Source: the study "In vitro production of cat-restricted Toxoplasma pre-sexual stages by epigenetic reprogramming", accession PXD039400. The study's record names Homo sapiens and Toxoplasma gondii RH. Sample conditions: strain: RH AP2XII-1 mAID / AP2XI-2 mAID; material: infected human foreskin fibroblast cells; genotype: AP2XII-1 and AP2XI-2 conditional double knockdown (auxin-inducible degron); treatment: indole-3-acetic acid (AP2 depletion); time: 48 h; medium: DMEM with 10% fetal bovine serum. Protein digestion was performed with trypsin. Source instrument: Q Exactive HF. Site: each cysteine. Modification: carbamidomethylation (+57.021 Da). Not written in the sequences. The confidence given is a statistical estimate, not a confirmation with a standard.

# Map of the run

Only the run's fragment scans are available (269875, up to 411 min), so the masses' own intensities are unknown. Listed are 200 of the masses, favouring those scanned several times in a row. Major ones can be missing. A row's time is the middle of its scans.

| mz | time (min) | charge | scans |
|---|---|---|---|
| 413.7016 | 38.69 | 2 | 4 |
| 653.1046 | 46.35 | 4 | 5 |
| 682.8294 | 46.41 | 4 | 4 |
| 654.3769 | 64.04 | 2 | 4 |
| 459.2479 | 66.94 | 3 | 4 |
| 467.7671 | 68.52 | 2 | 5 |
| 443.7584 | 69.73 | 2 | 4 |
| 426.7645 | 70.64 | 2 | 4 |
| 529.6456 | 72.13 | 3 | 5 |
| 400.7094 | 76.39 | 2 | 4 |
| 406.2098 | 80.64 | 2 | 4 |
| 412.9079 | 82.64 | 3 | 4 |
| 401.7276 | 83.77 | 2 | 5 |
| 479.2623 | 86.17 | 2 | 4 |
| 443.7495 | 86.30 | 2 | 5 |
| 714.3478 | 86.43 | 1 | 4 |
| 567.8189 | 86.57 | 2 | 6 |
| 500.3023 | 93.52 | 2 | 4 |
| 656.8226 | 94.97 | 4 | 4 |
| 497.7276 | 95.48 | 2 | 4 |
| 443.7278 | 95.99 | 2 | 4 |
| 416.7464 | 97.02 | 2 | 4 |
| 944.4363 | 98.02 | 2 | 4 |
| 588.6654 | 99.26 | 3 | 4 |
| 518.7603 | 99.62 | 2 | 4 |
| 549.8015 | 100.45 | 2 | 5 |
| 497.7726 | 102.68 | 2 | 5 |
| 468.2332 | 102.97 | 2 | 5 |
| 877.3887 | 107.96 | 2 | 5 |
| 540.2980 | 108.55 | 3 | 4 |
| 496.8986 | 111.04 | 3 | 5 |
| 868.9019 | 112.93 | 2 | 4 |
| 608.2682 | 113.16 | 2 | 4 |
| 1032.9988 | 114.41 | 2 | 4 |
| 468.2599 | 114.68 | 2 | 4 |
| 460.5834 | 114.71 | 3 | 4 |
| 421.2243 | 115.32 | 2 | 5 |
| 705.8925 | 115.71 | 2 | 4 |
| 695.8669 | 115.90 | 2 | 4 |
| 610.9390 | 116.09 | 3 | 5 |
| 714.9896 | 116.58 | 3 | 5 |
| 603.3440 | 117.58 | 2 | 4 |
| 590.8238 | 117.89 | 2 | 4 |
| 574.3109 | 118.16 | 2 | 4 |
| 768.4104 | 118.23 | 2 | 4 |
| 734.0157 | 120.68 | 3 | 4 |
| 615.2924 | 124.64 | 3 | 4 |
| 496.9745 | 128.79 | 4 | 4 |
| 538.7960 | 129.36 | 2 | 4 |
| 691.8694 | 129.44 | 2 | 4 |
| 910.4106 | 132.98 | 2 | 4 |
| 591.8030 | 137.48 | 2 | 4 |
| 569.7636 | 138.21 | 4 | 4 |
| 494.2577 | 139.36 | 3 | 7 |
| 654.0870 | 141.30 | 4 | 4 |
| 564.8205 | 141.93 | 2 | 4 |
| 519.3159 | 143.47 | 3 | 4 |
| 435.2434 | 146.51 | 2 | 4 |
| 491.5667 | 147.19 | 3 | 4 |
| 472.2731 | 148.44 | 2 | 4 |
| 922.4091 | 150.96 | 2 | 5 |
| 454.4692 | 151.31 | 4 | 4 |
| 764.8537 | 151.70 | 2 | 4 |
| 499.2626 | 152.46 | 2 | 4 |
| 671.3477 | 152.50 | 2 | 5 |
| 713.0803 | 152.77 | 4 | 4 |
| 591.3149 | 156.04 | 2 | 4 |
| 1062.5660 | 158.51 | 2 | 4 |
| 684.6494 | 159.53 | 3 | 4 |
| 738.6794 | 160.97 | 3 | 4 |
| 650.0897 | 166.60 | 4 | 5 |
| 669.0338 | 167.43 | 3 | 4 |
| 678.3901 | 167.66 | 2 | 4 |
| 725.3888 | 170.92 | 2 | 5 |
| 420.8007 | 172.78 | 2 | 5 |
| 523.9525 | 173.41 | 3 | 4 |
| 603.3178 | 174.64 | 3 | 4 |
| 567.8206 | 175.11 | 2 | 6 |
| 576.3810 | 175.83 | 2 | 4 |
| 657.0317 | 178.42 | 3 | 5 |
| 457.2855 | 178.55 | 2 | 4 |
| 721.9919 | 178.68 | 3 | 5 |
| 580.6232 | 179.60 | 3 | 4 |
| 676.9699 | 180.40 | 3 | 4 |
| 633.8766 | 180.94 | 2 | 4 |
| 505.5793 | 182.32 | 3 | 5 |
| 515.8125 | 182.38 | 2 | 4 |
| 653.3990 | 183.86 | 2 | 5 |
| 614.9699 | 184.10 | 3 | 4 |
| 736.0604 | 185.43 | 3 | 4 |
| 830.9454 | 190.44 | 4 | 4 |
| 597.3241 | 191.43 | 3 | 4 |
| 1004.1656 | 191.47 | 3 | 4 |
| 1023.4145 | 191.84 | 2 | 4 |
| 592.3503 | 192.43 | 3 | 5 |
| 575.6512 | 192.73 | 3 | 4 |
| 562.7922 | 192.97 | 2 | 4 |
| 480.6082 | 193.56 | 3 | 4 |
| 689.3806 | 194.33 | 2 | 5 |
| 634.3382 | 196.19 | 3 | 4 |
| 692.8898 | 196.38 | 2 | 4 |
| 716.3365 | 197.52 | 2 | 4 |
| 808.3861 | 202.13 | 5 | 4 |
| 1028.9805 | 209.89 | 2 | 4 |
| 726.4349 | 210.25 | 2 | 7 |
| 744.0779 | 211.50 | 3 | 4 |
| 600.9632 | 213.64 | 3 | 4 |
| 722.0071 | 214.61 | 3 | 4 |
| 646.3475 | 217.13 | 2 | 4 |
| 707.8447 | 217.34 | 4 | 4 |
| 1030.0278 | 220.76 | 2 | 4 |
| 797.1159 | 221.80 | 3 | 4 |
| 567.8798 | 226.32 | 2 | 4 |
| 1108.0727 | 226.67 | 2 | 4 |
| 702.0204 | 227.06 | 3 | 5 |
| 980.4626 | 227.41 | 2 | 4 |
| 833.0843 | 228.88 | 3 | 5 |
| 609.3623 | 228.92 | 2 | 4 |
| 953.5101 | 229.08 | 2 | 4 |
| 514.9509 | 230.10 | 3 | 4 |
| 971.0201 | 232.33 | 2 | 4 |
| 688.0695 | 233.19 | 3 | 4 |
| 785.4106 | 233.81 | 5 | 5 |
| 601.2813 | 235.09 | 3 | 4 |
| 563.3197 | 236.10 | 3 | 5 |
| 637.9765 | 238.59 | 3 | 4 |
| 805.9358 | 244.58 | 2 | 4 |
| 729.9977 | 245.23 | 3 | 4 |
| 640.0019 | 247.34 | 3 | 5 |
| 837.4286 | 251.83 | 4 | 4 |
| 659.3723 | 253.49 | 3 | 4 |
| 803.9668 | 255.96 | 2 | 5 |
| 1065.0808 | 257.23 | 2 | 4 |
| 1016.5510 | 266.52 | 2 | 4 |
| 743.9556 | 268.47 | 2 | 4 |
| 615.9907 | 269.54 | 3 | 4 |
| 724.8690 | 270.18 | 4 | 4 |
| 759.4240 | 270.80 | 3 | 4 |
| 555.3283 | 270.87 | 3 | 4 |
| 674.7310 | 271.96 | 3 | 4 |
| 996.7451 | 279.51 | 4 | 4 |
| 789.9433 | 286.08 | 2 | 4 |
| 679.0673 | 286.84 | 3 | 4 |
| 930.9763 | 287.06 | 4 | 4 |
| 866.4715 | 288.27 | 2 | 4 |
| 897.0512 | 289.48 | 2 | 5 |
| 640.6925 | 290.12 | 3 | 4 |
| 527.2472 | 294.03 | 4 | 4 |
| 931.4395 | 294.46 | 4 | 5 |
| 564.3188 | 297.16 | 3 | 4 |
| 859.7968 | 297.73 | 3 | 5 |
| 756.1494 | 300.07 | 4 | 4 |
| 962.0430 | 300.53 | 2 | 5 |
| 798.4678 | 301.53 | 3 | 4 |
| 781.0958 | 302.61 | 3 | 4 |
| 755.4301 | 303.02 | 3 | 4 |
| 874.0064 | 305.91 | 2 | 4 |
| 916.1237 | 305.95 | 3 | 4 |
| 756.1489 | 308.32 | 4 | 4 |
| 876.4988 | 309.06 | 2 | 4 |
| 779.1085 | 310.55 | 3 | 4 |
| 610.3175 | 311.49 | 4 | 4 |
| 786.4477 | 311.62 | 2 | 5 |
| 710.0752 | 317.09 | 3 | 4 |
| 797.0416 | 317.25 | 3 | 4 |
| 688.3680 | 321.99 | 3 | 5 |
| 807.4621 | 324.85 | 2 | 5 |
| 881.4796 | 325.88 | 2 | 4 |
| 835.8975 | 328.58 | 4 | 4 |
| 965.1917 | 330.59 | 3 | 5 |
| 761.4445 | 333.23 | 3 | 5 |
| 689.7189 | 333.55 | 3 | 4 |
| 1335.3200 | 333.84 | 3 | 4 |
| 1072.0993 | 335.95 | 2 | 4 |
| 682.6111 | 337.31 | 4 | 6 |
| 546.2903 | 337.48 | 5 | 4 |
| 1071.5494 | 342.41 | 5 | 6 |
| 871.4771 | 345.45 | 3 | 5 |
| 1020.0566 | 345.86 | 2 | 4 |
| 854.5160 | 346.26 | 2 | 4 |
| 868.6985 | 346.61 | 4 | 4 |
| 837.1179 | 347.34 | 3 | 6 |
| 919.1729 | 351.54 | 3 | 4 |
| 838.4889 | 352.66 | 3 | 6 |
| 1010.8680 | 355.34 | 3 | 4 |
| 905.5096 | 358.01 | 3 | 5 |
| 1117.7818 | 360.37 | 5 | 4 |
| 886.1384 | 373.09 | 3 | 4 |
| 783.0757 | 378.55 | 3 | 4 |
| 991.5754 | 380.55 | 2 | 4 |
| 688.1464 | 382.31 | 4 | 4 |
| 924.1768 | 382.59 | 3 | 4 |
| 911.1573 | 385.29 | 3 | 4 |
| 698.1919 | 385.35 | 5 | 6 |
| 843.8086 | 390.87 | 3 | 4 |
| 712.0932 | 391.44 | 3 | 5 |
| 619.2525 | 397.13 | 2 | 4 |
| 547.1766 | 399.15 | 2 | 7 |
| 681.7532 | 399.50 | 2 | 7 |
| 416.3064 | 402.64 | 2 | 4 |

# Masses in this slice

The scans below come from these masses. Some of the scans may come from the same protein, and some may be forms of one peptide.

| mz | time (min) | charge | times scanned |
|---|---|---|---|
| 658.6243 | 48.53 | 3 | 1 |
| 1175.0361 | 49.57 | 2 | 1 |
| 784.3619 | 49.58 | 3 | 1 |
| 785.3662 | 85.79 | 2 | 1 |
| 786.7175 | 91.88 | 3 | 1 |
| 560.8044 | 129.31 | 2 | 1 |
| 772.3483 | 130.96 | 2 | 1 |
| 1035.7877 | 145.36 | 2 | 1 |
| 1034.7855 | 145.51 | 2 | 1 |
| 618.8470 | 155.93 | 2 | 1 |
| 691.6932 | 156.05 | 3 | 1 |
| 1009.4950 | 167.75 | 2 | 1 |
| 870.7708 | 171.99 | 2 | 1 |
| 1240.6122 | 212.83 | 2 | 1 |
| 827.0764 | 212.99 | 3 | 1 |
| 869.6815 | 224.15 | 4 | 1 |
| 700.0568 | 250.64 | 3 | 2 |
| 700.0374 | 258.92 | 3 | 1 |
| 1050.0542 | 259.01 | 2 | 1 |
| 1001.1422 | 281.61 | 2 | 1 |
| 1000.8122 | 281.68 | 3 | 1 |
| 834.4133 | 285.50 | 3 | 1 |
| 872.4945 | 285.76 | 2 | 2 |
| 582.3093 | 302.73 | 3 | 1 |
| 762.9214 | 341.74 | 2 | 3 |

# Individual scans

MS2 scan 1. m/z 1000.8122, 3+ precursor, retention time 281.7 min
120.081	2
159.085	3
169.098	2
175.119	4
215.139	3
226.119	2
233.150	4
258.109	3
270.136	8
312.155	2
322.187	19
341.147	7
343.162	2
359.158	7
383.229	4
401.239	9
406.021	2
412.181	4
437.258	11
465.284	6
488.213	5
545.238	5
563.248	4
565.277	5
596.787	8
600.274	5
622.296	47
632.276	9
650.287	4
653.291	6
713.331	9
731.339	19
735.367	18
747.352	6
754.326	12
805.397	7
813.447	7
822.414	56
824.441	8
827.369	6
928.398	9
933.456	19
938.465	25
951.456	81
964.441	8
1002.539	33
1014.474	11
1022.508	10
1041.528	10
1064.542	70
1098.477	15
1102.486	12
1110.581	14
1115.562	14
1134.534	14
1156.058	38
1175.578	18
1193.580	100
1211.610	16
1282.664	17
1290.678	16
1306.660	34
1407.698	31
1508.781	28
ID: DAATFGSVSSPGDAASATTLEIESLGQDFR
Confidence in the match: 99%
Assigned peaks: y1 at 175.12; y2 at 322.19; y4 at 565.28; y5 at 622.30; y7 at 822.41; y8 at 951.46; y9 at 1064.54; y10 at 1193.58; y11 at 1306.66; y12 at 1407.70; y13 at 1508.78; b3 at 258.11; b4 at 359.16; b6 at 563.25; b7 at 650.29; y7-NH3 at 805.40; y8-H2O at 933.46; y10-H2O at 1175.58; b4-H2O at 341.15; b5-H2O at 488.21; b6-H2O at 545.24; b7-H2O at 632.28; b8-H2O at 731.34; internal-TL at 215.14; internal-PGDAA at 412.18; immonium F at 120.08

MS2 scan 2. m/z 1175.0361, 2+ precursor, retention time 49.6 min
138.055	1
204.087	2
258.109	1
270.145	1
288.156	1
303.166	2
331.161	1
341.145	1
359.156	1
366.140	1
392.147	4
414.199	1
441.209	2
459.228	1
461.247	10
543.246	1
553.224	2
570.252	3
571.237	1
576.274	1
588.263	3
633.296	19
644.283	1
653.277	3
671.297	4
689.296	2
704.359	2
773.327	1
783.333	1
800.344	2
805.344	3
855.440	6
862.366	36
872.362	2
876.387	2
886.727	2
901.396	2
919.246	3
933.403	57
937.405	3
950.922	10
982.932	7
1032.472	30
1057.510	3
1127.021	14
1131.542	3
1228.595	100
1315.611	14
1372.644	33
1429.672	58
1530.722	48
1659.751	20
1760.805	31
ID: SSGVQETETGGSPVVAGGDGDSQAR selected as M+1
Confidence in the match: 99%
Assigned peaks: y4 at 461.25; y5 at 576.27; y6 at 633.30; y8 at 805.34; y9 at 862.37; y10 at 933.40; y11 at 1032.47; y12 at 1131.54; y13 at 1228.60; y15 at 1372.64; y16 at 1429.67; y17 at 1530.72; y18 at 1659.75; y19 at 1760.81; b4 at 331.16; b6 at 588.26; b5-H2O at 441.21; b6-H2O at 570.25; b6-NH3 at 571.24; b7-H2O at 671.30; b8-H2O at 800.34; b9-H2O at 901.40; a4 at 303.17; internal-QE at 258.11; internal-QET-H2O at 341.15; internal-QET at 359.16; internal-GVQE at 414.20

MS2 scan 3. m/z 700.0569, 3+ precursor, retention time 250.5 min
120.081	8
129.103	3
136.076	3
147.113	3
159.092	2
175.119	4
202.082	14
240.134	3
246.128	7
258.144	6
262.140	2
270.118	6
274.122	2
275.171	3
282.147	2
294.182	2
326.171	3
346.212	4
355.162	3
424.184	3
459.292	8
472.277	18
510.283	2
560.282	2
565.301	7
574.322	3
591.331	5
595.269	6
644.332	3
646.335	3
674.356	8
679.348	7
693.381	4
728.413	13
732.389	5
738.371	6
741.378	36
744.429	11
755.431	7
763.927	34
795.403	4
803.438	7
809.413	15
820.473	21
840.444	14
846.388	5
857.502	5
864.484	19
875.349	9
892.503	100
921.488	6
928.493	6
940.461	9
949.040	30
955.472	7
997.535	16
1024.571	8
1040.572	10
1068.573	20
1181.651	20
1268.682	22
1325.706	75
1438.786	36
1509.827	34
ID: SNLGSLAALREELGLDLAQK
Confidence in the match: 99%
Assigned peaks: y1 at 147.11; y2 at 275.17; y3 at 346.21; y4 at 459.29; y5 at 574.32; y7 at 744.43; y8 at 857.50; y13++ at 728.41; y14++ at 763.93; y15++ at 820.47; y17++ at 892.50; y18++ at 949.04; b2 at 202.08; y1-H2O at 129.10; y2-NH3 at 258.14; y13-NH3 at 1438.79; y14-NH3 at 1509.83; y14-NH3++ at 755.43; y19-NH3++ at 997.54; b4-NH3 at 355.16

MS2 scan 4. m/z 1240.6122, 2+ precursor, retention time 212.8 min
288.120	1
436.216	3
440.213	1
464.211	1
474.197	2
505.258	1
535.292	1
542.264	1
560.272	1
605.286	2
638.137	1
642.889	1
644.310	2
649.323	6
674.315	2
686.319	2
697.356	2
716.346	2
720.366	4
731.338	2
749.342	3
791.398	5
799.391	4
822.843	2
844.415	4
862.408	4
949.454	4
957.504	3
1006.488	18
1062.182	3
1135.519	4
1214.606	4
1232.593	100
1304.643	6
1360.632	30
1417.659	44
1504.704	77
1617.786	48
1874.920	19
ID: GFSEALGSLLSGGAPEGGTAAGGVSSSR selected as M+1
Confidence in the match: 99%
Assigned peaks: y4 at 436.22; y5 at 535.29; y7 at 649.32; y8 at 720.37; y9 at 791.40; y11 at 949.45; y12 at 1006.49; y13 at 1135.52; y14 at 1232.59; y16 at 1360.63; y17 at 1417.66; y18 at 1504.70; y19 at 1617.79; y22 at 1874.92; b6 at 605.29; b8 at 749.34; b5-H2O at 474.20; b7-H2O at 644.31; b8-H2O at 731.34; b9-H2O at 844.42; b10-H2O at 957.50; internal-SEA at 288.12

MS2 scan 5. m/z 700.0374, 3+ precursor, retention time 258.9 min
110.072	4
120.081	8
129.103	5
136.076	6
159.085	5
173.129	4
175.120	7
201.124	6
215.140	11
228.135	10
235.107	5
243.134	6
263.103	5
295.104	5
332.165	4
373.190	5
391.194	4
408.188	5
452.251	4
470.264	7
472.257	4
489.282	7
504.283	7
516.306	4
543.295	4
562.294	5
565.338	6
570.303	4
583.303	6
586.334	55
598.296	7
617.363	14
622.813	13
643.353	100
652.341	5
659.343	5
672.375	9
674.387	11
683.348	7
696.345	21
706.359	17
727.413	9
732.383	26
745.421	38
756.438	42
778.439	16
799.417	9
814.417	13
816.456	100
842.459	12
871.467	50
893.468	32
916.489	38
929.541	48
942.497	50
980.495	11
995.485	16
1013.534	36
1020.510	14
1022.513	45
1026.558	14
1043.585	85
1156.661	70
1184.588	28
ID: SLMLQVAEAAAAADIGPGASVR
Confidence in the match: 99%
Assigned peaks: y1 at 175.12; y5 at 489.28; y6 at 586.33; y7 at 643.35; y8 at 756.44; y9 at 871.47; y10 at 942.50; y11 at 1013.53; b2 at 201.12; b3 at 332.17; b6 at 672.38; y5-NH3 at 472.26; a2 at 173.13; internal-MLQ at 373.19

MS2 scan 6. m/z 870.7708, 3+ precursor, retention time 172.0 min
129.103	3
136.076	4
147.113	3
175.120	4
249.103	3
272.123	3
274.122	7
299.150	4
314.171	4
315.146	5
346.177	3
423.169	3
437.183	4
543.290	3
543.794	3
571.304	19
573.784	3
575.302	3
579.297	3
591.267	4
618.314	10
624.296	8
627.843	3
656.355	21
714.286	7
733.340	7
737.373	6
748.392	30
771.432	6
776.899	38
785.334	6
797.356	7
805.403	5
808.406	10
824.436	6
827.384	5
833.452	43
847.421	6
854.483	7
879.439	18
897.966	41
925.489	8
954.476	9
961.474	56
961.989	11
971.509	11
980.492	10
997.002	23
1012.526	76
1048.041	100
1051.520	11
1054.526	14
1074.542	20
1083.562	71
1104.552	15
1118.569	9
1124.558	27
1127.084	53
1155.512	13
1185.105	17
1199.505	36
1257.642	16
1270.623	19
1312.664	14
ID: DGANSAATQELGPGSLPGDLLEEGRR
Confidence in the match: 90%
Assigned peaks: y1 at 175.12; y10++ at 571.30; y11++ at 627.84; y14++ at 748.39; y15++ at 776.90; y16++ at 833.45; y17++ at 897.97; y18++ at 961.99; y19++ at 1012.53; y20++ at 1048.04; y21++ at 1083.56; y22++ at 1127.08; y7-H2O at 854.48; y10-NH3 at 1124.56; y16-H2O++ at 824.44; y21-H2O++ at 1074.54; y22-NH3++ at 1118.57

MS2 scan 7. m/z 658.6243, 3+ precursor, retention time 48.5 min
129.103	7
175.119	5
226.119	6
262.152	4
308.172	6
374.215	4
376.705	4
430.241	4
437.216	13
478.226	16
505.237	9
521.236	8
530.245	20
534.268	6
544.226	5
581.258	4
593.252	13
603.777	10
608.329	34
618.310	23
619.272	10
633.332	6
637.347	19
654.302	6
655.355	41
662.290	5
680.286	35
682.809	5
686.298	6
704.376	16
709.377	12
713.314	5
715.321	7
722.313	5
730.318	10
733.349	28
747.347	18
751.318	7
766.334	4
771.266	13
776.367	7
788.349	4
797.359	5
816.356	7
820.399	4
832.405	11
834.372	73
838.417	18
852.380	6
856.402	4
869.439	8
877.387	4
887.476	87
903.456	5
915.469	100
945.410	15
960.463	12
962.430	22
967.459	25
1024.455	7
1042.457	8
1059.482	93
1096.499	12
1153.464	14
ID: GTSDELM(+15.99)QEEETPHAAGR
Confidence in the match: 90%
Assigned peaks: y1 at 175.12; y4 at 374.22; y6 at 608.33; y7 at 709.38; y8 at 838.42; y9 at 967.46; y10 at 1096.50; y12++ at 686.30; y8-H2O at 820.40; y11-H2O++ at 603.78; y12-CH4SO++ at 654.30

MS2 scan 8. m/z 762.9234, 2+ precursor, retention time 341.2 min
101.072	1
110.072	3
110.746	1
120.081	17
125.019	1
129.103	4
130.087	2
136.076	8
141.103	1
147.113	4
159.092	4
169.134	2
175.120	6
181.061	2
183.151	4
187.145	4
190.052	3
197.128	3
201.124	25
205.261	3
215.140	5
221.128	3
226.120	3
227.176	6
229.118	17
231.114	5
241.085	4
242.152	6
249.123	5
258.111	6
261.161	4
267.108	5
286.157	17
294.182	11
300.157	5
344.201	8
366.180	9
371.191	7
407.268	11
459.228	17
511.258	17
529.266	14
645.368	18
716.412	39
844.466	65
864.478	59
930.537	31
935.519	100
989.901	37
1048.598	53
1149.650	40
ID: DLFTLATVQELFK
Confidence in the match: 99%
Assigned peaks: y1 at 147.11; y2 at 294.18; y3 at 407.27; y7 at 864.48; y8 at 935.52; y9 at 1048.60; y10 at 1149.65; b2 at 229.12; y1-H2O at 129.10; y1-NH3 at 130.09; b4-H2O at 459.23; a2 at 201.12; internal-TL-CO at 187.15; internal-TL-H2O at 197.13; internal-TL at 215.14; internal-FT-CO at 221.13; internal-FT-H2O at 231.11; internal-FT at 249.12; internal-QE at 258.11; internal-LF at 261.16; internal-QEL at 371.19; immonium Q at 101.07; immonium F at 120.08

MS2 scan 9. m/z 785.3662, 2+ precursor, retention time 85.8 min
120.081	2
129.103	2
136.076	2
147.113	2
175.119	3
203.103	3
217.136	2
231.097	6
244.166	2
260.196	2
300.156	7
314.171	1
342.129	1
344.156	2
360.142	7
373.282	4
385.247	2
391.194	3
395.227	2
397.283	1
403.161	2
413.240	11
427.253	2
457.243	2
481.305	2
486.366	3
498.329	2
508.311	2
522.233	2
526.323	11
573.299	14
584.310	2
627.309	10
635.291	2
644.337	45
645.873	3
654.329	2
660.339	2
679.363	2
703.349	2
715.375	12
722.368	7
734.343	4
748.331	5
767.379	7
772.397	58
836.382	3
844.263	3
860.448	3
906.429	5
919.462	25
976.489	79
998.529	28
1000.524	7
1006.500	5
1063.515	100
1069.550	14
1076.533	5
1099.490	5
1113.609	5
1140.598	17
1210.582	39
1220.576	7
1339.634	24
ID: TEEFSGFGAPGVSER
Confidence in the match: 99%
Assigned peaks: y1 at 175.12; y3 at 391.19; y6 at 644.34; y7 at 715.38; y8 at 772.40; y9 at 919.46; y10 at 976.49; y11 at 1063.52; y12 at 1210.58; y13 at 1339.63; b2 at 231.10; b3 at 360.14; y6-NH3 at 627.31; b3-H2O at 342.13; a2 at 203.10; immonium F at 120.08
Probable second peptide in the scan: NTQIIIQEESGIPK [z=2] - y1 at 147.11; y2 at 244.17; b3 at 344.16; b4 at 457.24; b9 at 1069.55; y10 at 1113.61

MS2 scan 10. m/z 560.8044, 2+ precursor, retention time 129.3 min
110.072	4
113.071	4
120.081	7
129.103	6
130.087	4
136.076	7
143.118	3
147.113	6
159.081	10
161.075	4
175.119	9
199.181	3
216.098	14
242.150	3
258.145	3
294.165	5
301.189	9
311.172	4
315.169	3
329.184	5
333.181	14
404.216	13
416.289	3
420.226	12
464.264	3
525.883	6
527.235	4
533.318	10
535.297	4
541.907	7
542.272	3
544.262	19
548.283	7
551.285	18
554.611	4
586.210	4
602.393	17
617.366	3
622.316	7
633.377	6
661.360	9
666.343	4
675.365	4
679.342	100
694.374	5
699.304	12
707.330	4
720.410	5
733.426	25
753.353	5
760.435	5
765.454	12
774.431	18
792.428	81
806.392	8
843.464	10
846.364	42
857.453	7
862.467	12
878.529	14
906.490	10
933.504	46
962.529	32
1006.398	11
ID: SAGLLGAFAGEK
Confidence in the match: 99%
Assigned peaks: y1 at 147.11; y3 at 333.18; y4 at 404.22; y5 at 551.29; y6 at 622.32; y7 at 679.34; y8 at 792.43; y10 at 962.53; b3 at 216.10; b4 at 329.18; y1-H2O at 129.10; y1-NH3 at 130.09; y2-H2O at 258.15; y3-H2O at 315.17; b4-H2O at 311.17; a4 at 301.19; internal-AGL at 242.15; immonium F at 120.08

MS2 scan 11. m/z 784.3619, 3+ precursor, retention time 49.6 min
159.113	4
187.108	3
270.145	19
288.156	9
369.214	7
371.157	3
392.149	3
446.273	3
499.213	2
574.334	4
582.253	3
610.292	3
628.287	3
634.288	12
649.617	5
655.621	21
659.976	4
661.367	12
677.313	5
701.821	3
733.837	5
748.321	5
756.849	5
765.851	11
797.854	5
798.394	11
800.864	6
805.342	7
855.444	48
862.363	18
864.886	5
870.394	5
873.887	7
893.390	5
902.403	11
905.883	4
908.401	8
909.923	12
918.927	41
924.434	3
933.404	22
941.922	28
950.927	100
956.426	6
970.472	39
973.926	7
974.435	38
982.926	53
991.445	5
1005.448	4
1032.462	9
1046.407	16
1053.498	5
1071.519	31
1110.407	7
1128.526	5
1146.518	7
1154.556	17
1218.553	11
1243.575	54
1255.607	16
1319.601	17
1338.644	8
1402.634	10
ID: SSGVQETETGGSPVVAGGDGDSQAR selected as M+3
Confidence in the match: 75%
Other contenders: another sequence or form (25%)
Assigned peaks: y7 at 748.32; y8 at 805.34; y9 at 862.36; y10 at 933.40; y11 at 1032.46; y17++ at 765.85; y17-H2O++ at 756.85

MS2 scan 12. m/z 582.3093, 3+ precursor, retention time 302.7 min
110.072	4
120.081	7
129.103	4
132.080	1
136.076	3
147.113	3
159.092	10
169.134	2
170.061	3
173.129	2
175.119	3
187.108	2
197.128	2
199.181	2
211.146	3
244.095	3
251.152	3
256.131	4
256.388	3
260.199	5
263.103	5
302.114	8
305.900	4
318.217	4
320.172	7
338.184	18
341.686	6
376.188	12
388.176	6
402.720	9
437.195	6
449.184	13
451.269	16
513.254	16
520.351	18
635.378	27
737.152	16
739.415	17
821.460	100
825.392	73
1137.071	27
ID: VTHLMGADVWDFLLK
Confidence in the match: 99%
Assigned peaks: y1 at 147.11; y2 at 260.20; y4 at 520.35; y5 at 635.38; y6 at 821.46; b3 at 338.18; b4 at 451.27; b6++ at 320.17; b8 at 825.39; y1-H2O at 129.10; y6-NH3++ at 402.72; a2 at 173.13; internal-GAD at 244.10; internal-HL at 251.15; internal-DF at 263.10; internal-WD at 302.11; internal-DFL at 376.19; internal-WDF at 449.18; immonium H at 110.07; immonium F at 120.08; immonium W at 159.09

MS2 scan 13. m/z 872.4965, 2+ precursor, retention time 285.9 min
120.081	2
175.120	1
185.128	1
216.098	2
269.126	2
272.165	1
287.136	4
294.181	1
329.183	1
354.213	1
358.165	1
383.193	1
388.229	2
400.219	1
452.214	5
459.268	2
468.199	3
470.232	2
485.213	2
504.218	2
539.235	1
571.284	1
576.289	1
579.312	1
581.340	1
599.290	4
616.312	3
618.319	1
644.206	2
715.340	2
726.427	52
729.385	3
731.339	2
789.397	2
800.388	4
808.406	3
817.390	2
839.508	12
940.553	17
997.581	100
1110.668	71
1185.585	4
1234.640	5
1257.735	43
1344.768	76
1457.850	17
ID: QSALSFLGTLPGIAGVGR
Confidence in the match: 99%
Assigned peaks: y1 at 175.12; y4 at 388.23; y5 at 459.27; y8 at 726.43; y9 at 839.51; y10 at 940.55; y11 at 997.58; y12 at 1110.67; y13 at 1257.74; y14 at 1344.77; y15 at 1457.85; b2 at 216.10; b3 at 287.14; b4 at 400.22; b3-H2O at 269.13; b4-NH3 at 383.19; b6-H2O at 616.31; internal-AL at 185.13; immonium F at 120.08

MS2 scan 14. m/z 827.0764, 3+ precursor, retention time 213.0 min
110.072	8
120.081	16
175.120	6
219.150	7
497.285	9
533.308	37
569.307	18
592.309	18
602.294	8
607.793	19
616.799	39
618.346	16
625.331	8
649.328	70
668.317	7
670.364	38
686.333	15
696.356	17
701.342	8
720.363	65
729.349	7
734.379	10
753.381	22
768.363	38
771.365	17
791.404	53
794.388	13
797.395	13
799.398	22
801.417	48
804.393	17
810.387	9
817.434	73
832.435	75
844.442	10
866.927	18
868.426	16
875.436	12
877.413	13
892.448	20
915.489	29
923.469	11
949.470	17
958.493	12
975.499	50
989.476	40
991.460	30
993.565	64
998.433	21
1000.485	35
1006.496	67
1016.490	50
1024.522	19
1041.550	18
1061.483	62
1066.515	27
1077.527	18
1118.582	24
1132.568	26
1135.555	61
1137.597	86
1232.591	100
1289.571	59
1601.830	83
ID: GFSEALGSLLSGGAPEGGTAAGGVSSSR
Confidence in the match: 90%
Assigned peaks: y1 at 175.12; y6 at 592.31; y7 at 649.33; y8 at 720.36; y9 at 791.40; y10 at 892.45; y11 at 949.47; y12 at 1006.50; y13 at 1135.56; y14 at 1232.59; y14++ at 616.80; y10-NH3 at 875.44; y12-NH3 at 989.48; y14-H2O++ at 607.79; immonium F at 120.08
Probable second peptide in the scan: LNSVQSSERPLFLVHPIEGSTTVFHSLASR [z=4] - y5 at 533.31; y6 at 670.36; y7 at 817.43; y15 at 1601.83

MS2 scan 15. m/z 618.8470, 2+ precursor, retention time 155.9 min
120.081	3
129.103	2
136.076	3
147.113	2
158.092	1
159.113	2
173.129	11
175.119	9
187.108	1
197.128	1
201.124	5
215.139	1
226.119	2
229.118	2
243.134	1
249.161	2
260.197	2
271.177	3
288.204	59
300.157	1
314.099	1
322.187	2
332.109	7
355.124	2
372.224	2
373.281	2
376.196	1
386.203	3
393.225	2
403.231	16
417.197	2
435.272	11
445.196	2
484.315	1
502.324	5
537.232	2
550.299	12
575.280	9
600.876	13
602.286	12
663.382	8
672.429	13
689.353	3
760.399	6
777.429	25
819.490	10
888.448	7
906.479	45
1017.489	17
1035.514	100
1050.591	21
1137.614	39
ID: VSGSSFAVELLK
Confidence in the match: 99%
Assigned peaks: y1 at 147.11; y2 at 260.20; y3 at 373.28; y4 at 502.32; y6 at 672.43; y7 at 819.49; y10 at 1050.59; y11 at 1137.61; b2 at 187.11; y1-H2O at 129.10; y4-H2O at 484.32; b3-H2O at 226.12; a2 at 159.11; internal-AVE at 300.16; immonium F at 120.08
Probable second peptide in the scan: SIEENLDLFR [z=2] - y1 at 175.12; b2 at 201.12; y2 at 322.19; y3 at 435.27; y4 at 550.30; y5 at 663.38; y6 at 777.43; y8 at 1035.51

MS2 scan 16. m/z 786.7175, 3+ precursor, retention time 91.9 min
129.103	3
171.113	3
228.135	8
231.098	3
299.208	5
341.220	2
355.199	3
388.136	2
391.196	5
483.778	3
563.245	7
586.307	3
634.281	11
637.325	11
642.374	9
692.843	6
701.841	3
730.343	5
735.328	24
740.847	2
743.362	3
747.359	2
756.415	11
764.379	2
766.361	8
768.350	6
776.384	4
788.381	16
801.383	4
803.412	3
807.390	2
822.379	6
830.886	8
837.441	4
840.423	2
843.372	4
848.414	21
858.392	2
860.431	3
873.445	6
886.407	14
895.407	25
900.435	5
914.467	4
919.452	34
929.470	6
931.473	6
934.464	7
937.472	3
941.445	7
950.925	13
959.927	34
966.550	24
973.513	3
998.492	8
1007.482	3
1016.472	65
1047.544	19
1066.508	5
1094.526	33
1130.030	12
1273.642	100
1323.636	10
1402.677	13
ID: VAGVLEEEEEPEKALTAGDESR
Confidence in the match: 99%
Assigned peaks: y3 at 391.20; y5 at 563.25; y6 at 634.28; y7 at 735.33; y8 at 848.41; y9 at 919.45; y10 at 1047.54; y12 at 1273.64; y12++ at 637.33; y13 at 1402.68; y13++ at 701.84; y14++ at 766.36; y15++ at 830.89; y16++ at 895.41; y17++ at 959.93; y18++ at 1016.47; y20++ at 1094.53; y21++ at 1130.03; b2 at 171.11; b3 at 228.14; y13-H2O++ at 692.84; y15-NH3++ at 822.38; y16-H2O++ at 886.41; y17-H2O++ at 950.93; y18-H2O++ at 1007.48; b14-NH3++ at 747.36; b15-H2O++ at 803.41; internal-AGVL at 341.22; internal-PEK at 355.20; internal-EEE at 388.14

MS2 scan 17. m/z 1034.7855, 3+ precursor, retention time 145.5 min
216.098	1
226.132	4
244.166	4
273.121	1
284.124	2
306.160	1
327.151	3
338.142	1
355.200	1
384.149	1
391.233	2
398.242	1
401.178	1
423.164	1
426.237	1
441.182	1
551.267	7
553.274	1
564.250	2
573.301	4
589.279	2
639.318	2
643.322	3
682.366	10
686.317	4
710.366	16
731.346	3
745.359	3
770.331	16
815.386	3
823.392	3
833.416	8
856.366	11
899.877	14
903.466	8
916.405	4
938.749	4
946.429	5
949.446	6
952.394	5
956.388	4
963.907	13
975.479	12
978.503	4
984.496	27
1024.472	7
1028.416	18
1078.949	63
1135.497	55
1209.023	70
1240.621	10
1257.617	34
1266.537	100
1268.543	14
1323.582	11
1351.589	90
ID: SGAGQGLDFLTEQSGDRDGTASGAMEEEMR
Confidence in the match: 99%
Assigned peaks: y2 at 306.16; y4 at 564.25; y8 at 952.39; y12 at 1268.54; y14++ at 770.33; y16++ at 856.37; y17++ at 899.88; y18++ at 963.91; y19++ at 1028.42; y20++ at 1078.95; y21++ at 1135.50; y22++ at 1209.02; y23++ at 1266.54; y25++ at 1351.59; b3 at 216.10; b4 at 273.12; b5 at 401.18; b8 at 686.32; b19++ at 946.43; y5-H2O++ at 338.14; b5-NH3 at 384.15; b7-H2O at 553.27

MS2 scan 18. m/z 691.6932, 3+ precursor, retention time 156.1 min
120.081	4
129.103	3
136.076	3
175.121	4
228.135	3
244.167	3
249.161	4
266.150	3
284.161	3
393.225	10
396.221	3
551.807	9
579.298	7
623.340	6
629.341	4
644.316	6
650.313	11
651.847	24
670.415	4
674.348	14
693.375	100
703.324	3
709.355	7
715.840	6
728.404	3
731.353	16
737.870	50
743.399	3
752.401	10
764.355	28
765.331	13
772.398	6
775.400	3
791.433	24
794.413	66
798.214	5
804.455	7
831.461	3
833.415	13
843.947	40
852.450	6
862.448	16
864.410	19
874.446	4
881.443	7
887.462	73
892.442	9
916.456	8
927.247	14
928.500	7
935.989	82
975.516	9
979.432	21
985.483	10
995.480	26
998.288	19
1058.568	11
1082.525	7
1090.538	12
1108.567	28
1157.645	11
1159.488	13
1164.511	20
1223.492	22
ID: TTPSVLGDAELRPEVDFAR
Confidence in the match: 99%
Assigned peaks: y1 at 175.12; y3 at 393.23; y7 at 833.42; y9++ at 551.81; y11++ at 651.85; y12++ at 709.36; y13++ at 737.87; y14++ at 794.41; y15++ at 843.95; y16++ at 887.46; y17++ at 935.99; internal-PSV-H2O at 266.15; internal-PSV at 284.16; immonium F at 120.08

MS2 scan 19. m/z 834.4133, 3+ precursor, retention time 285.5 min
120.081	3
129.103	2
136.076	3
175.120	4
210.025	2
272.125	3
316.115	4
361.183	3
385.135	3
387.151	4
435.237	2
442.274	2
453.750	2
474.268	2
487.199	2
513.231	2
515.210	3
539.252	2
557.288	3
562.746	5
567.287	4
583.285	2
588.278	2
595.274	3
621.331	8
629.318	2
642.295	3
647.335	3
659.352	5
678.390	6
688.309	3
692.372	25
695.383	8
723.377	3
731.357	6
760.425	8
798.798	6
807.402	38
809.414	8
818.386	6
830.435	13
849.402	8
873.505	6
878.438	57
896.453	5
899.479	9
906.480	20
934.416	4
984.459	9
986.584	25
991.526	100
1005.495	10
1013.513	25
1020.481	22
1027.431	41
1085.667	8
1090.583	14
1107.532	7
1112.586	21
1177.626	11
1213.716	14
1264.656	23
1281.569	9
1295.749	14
ID: DAEAQKPGDDPLSSVLADAFLADR
Confidence in the match: 99%
Assigned peaks: y1 at 175.12; y3 at 361.18; y4 at 474.27; y5 at 621.33; y6 at 692.37; y7 at 807.40; y8 at 878.44; y9 at 991.53; y10 at 1090.58; y11 at 1177.63; y12 at 1264.66; b3 at 316.12; b4 at 387.15; b5 at 515.21; b10 at 1027.43; b11++ at 562.75; internal-AEA at 272.13; internal-PGDD at 385.14; internal-PGDDPL at 595.27; immonium F at 120.08

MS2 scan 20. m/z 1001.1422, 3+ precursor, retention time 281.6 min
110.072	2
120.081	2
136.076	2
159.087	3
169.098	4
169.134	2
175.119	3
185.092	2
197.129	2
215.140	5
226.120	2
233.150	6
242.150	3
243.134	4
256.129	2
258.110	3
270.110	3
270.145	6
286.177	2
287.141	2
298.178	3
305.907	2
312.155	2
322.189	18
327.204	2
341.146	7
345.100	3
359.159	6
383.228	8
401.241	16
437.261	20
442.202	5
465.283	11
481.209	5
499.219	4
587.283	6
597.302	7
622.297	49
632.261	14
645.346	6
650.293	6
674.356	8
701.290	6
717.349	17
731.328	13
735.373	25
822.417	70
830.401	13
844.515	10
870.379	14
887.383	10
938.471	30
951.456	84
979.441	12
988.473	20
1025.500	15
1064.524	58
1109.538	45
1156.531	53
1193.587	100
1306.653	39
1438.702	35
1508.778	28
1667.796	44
ID: DAATFGSVSSPGDAASATTLEIESLGQDFR selected as M+1
Confidence in the match: 90%
Assigned peaks: y1 at 175.12; y2 at 322.19; y5 at 622.30; y6 at 735.37; y7 at 822.42; y8 at 951.46; y9 at 1064.52; y10 at 1193.59; y10++ at 597.30; y11 at 1306.65; y13 at 1508.78; b3 at 258.11; b4 at 359.16; b4-H2O at 341.15; b7-H2O at 632.26; b8-H2O at 731.33; internal-SP at 185.09; internal-TL-H2O at 197.13; internal-TL at 215.14; internal-LE at 243.13; internal-PGD at 270.11; internal-PGDAAS at 499.22; immonium F at 120.08

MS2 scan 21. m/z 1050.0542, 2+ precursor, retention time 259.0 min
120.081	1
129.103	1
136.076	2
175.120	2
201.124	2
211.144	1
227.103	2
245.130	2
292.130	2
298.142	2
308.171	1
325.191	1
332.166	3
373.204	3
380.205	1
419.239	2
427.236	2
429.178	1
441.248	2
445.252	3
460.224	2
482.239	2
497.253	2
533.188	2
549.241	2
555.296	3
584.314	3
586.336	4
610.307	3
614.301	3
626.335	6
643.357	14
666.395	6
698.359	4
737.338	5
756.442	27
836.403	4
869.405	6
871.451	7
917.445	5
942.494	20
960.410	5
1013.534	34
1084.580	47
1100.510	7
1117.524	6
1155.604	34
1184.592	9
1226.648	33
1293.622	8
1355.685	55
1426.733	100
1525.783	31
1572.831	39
ID: SLMLQVAEAAAAADIGPGASVR selected as M+1
Confidence in the match: 99%
Assigned peaks: y1 at 175.12; y6 at 586.34; y7 at 643.36; y8 at 756.44; y9 at 871.45; y10 at 942.49; y11 at 1013.53; y12 at 1084.58; y13 at 1155.60; y14 at 1226.65; y15 at 1355.69; y16 at 1426.73; y17 at 1525.78; b2 at 201.12; b3 at 332.17; b4 at 445.25; y7-NH3 at 626.34; b4-H2O at 427.24; b5-H2O at 555.30; internal-IGPG at 325.19

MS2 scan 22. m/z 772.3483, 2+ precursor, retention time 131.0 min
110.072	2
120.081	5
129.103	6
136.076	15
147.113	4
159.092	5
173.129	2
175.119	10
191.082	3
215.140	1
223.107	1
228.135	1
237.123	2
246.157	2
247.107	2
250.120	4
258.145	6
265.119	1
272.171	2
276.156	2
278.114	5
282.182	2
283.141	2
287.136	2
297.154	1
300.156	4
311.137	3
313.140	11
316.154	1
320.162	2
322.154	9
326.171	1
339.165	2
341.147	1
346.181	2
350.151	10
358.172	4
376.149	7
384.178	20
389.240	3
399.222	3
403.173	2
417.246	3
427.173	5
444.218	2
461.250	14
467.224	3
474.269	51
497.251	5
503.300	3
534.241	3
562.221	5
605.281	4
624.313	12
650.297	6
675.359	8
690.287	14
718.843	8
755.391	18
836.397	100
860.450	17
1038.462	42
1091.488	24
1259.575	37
ID: GVYWSDPDYWQK
Confidence in the match: 85%
Other contenders: another sequence or form (15%)
Assigned peaks: y1 at 147.11; y3 at 461.25; y4 at 624.31; y6 at 836.40; y8 at 1038.46; b3 at 320.16; y2-NH3 at 258.15; y3-NH3 at 444.22; b6-H2O at 690.29; a2 at 129.10; internal-PDY at 376.15; immonium Y at 136.08; immonium W at 159.09

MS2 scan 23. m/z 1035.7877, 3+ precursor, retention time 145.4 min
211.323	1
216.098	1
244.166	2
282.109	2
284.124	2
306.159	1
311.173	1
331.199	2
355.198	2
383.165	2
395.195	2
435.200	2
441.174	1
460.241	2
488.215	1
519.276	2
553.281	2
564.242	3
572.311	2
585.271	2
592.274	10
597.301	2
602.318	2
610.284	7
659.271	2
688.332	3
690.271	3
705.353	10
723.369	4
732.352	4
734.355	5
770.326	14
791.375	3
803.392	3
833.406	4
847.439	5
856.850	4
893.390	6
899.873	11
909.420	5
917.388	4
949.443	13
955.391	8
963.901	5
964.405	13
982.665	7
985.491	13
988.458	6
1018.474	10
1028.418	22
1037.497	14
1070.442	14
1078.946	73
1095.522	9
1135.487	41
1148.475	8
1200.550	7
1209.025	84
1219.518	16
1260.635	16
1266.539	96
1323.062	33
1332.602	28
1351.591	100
ID: SGAGQGLDFLTEQSGDRDGTASGAMEEEMR selected as M+3
Confidence in the match: 90%
Assigned peaks: y2 at 306.16; y3 at 435.20; y4 at 564.24; y14++ at 770.33; y17++ at 899.87; y18++ at 963.90; y19++ at 1028.42; y20++ at 1078.95; y21++ at 1135.49; y22++ at 1209.03; y23++ at 1266.54; y24++ at 1323.06; y25++ at 1351.59; b3 at 216.10; y18-NH3++ at 955.39; y20-NH3++ at 1070.44; b5-H2O at 383.17; b6-NH3 at 441.17; b7-H2O at 553.28; y18++ isotope at 964.41

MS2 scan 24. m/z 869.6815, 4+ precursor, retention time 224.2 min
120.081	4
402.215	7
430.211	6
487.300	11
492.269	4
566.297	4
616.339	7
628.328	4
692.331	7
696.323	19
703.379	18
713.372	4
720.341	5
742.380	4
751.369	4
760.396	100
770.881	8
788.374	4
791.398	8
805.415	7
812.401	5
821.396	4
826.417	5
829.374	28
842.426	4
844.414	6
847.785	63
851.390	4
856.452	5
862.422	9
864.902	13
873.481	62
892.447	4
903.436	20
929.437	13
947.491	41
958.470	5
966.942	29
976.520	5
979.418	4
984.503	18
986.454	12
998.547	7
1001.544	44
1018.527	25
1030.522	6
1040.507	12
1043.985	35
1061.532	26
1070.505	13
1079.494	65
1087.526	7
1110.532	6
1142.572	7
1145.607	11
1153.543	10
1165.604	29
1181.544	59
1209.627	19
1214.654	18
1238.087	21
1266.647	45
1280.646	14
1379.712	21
ID: GPAGFPDTEESPSHLHGAALDAFGLQLGSEGLAAR
Confidence in the match: 90%
Assigned peaks: y5 at 487.30; y6 at 616.34; y7 at 703.38; y8 at 760.40; y9 at 873.48; y10 at 1001.54; b5 at 430.21; b20++ at 986.45; b21++ at 1043.99; b21+++ at 696.32; b22++ at 1079.49; b24++ at 1181.54; b25++ at 1238.09; y8-H2O at 742.38; y9-NH3 at 856.45; y10-NH3 at 984.50; y10-H2O++ at 492.27; b22-H2O++ at 1070.51; a5 at 402.22; immonium F at 120.08

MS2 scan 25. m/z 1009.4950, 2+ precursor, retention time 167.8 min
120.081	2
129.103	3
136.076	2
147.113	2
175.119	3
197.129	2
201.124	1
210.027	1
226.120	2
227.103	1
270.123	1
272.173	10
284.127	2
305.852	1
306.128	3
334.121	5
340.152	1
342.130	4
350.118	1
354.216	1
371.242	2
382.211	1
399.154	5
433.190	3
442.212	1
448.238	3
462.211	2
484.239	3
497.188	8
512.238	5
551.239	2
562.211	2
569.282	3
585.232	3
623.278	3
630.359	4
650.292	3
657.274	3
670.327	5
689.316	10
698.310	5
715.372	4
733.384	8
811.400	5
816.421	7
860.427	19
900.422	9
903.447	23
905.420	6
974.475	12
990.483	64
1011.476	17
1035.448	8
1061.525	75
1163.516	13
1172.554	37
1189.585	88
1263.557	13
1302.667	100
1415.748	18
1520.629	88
ID: GFGPEDLLQASSGETASPVR
Confidence in the match: 98%
Assigned peaks: y1 at 175.12; y3 at 371.24; y6 at 630.36; y8 at 816.42; y9 at 903.45; y10 at 990.48; y11 at 1061.53; y12 at 1189.59; y13 at 1302.67; y14 at 1415.75; y3-NH3 at 354.22; y12-NH3 at 1172.55; b6-H2O at 585.23; b7-H2O at 698.31; b8-H2O at 811.40; b10-NH3 at 1011.48; internal-PV at 197.13; internal-PE at 227.10; internal-GPE at 284.13; internal-PED at 342.13; internal-GPED at 399.15; immonium F at 120.08

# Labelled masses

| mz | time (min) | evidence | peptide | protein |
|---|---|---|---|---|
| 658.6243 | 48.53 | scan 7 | GTSDELM(+15.99)QEEETPHAAGR | Uncharacterized protein (B9QJI2) |
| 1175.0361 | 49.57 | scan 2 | SSGVQETETGGSPVVAGGDGDSQAR selected as M+1 | Uncharacterized protein (B9QJI2) |
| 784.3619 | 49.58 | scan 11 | SSGVQETETGGSPVVAGGDGDSQAR selected as M+3 (uncertain) | Uncharacterized protein (B9QJI2), if the peptide is right |
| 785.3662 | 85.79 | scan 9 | TEEFSGFGAPGVSER | Uncharacterized protein (B9QJI2) |
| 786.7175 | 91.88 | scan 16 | VAGVLEEEEEPEKALTAGDESR | Uncharacterized protein (B9QJI2) |
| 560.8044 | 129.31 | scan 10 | SAGLLGAFAGEK | Uncharacterized protein (B9QJI2) |
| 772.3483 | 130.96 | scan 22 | GVYWSDPDYWQK | Uncharacterized protein (B9QJI2) |
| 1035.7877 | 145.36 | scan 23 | SGAGQGLDFLTEQSGDRDGTASGAMEEEMR selected as M+3 | Uncharacterized protein (B9QJI2) |
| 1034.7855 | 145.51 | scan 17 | SGAGQGLDFLTEQSGDRDGTASGAMEEEMR | Uncharacterized protein (B9QJI2) |
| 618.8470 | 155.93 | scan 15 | VSGSSFAVELLK | Uncharacterized protein (B9QJI2) |
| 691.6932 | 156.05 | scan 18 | TTPSVLGDAELRPEVDFAR | Uncharacterized protein (B9QJI2) |
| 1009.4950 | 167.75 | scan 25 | GFGPEDLLQASSGETASPVR | Uncharacterized protein (B9QJI2) |
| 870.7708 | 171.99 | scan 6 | DGANSAATQELGPGSLPGDLLEEGRR | Uncharacterized protein (B9QJI2) |
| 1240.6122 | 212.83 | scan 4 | GFSEALGSLLSGGAPEGGTAAGGVSSSR selected as M+1 | Uncharacterized protein (B9QJI2) |
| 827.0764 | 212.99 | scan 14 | GFSEALGSLLSGGAPEGGTAAGGVSSSR | Uncharacterized protein (B9QJI2) |
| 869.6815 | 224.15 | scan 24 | GPAGFPDTEESPSHLHGAALDAFGLQLGSEGLAAR | Uncharacterized protein (B9QJI2) |
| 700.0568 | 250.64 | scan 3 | SNLGSLAALREELGLDLAQK | Uncharacterized protein (B9QJI2) |
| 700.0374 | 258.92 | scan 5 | SLMLQVAEAAAAADIGPGASVR | Uncharacterized protein (B9QJI2) |
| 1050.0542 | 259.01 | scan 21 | SLMLQVAEAAAAADIGPGASVR selected as M+1 | Uncharacterized protein (B9QJI2) |
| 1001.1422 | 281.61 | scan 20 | DAATFGSVSSPGDAASATTLEIESLGQDFR selected as M+1 | Uncharacterized protein (B9QJI2) |
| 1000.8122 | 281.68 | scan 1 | DAATFGSVSSPGDAASATTLEIESLGQDFR | Uncharacterized protein (B9QJI2) |
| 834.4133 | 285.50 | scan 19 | DAEAQKPGDDPLSSVLADAFLADR | Uncharacterized protein (B9QJI2) |
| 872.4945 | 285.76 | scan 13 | QSALSFLGTLPGIAGVGR | Uncharacterized protein (B9QJI2) |
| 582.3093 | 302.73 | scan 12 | VTHLMGADVWDFLLK | Uncharacterized protein (B9QJI2) |
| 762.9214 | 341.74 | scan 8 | DLFTLATVQELFK | Uncharacterized protein (B9QJI2) |

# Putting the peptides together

- Scans 1, 2, 3, 4, 5, 6, 7, 8, 9, 10, 12, 13, 14, 15, 16, 17, 18, 19, 20, 21, 22, 23, 24 and 25: 20 peptides of Uncharacterized protein (BN1205_103330, B9QJI2, Toxoplasma gondii). These scans cover residues 169-188, 293-322, 376-399, 409-427, 479-504, 564-610, 717-728, 760-771, 782-809, 1008-1025, 1062-1081, 1141-1155, 1261-1282, 1311-1340, 1416-1440, 1625-1642, 1685-1712 and 1888-1909 of its 2011 residues. Scan 11 may belong here too.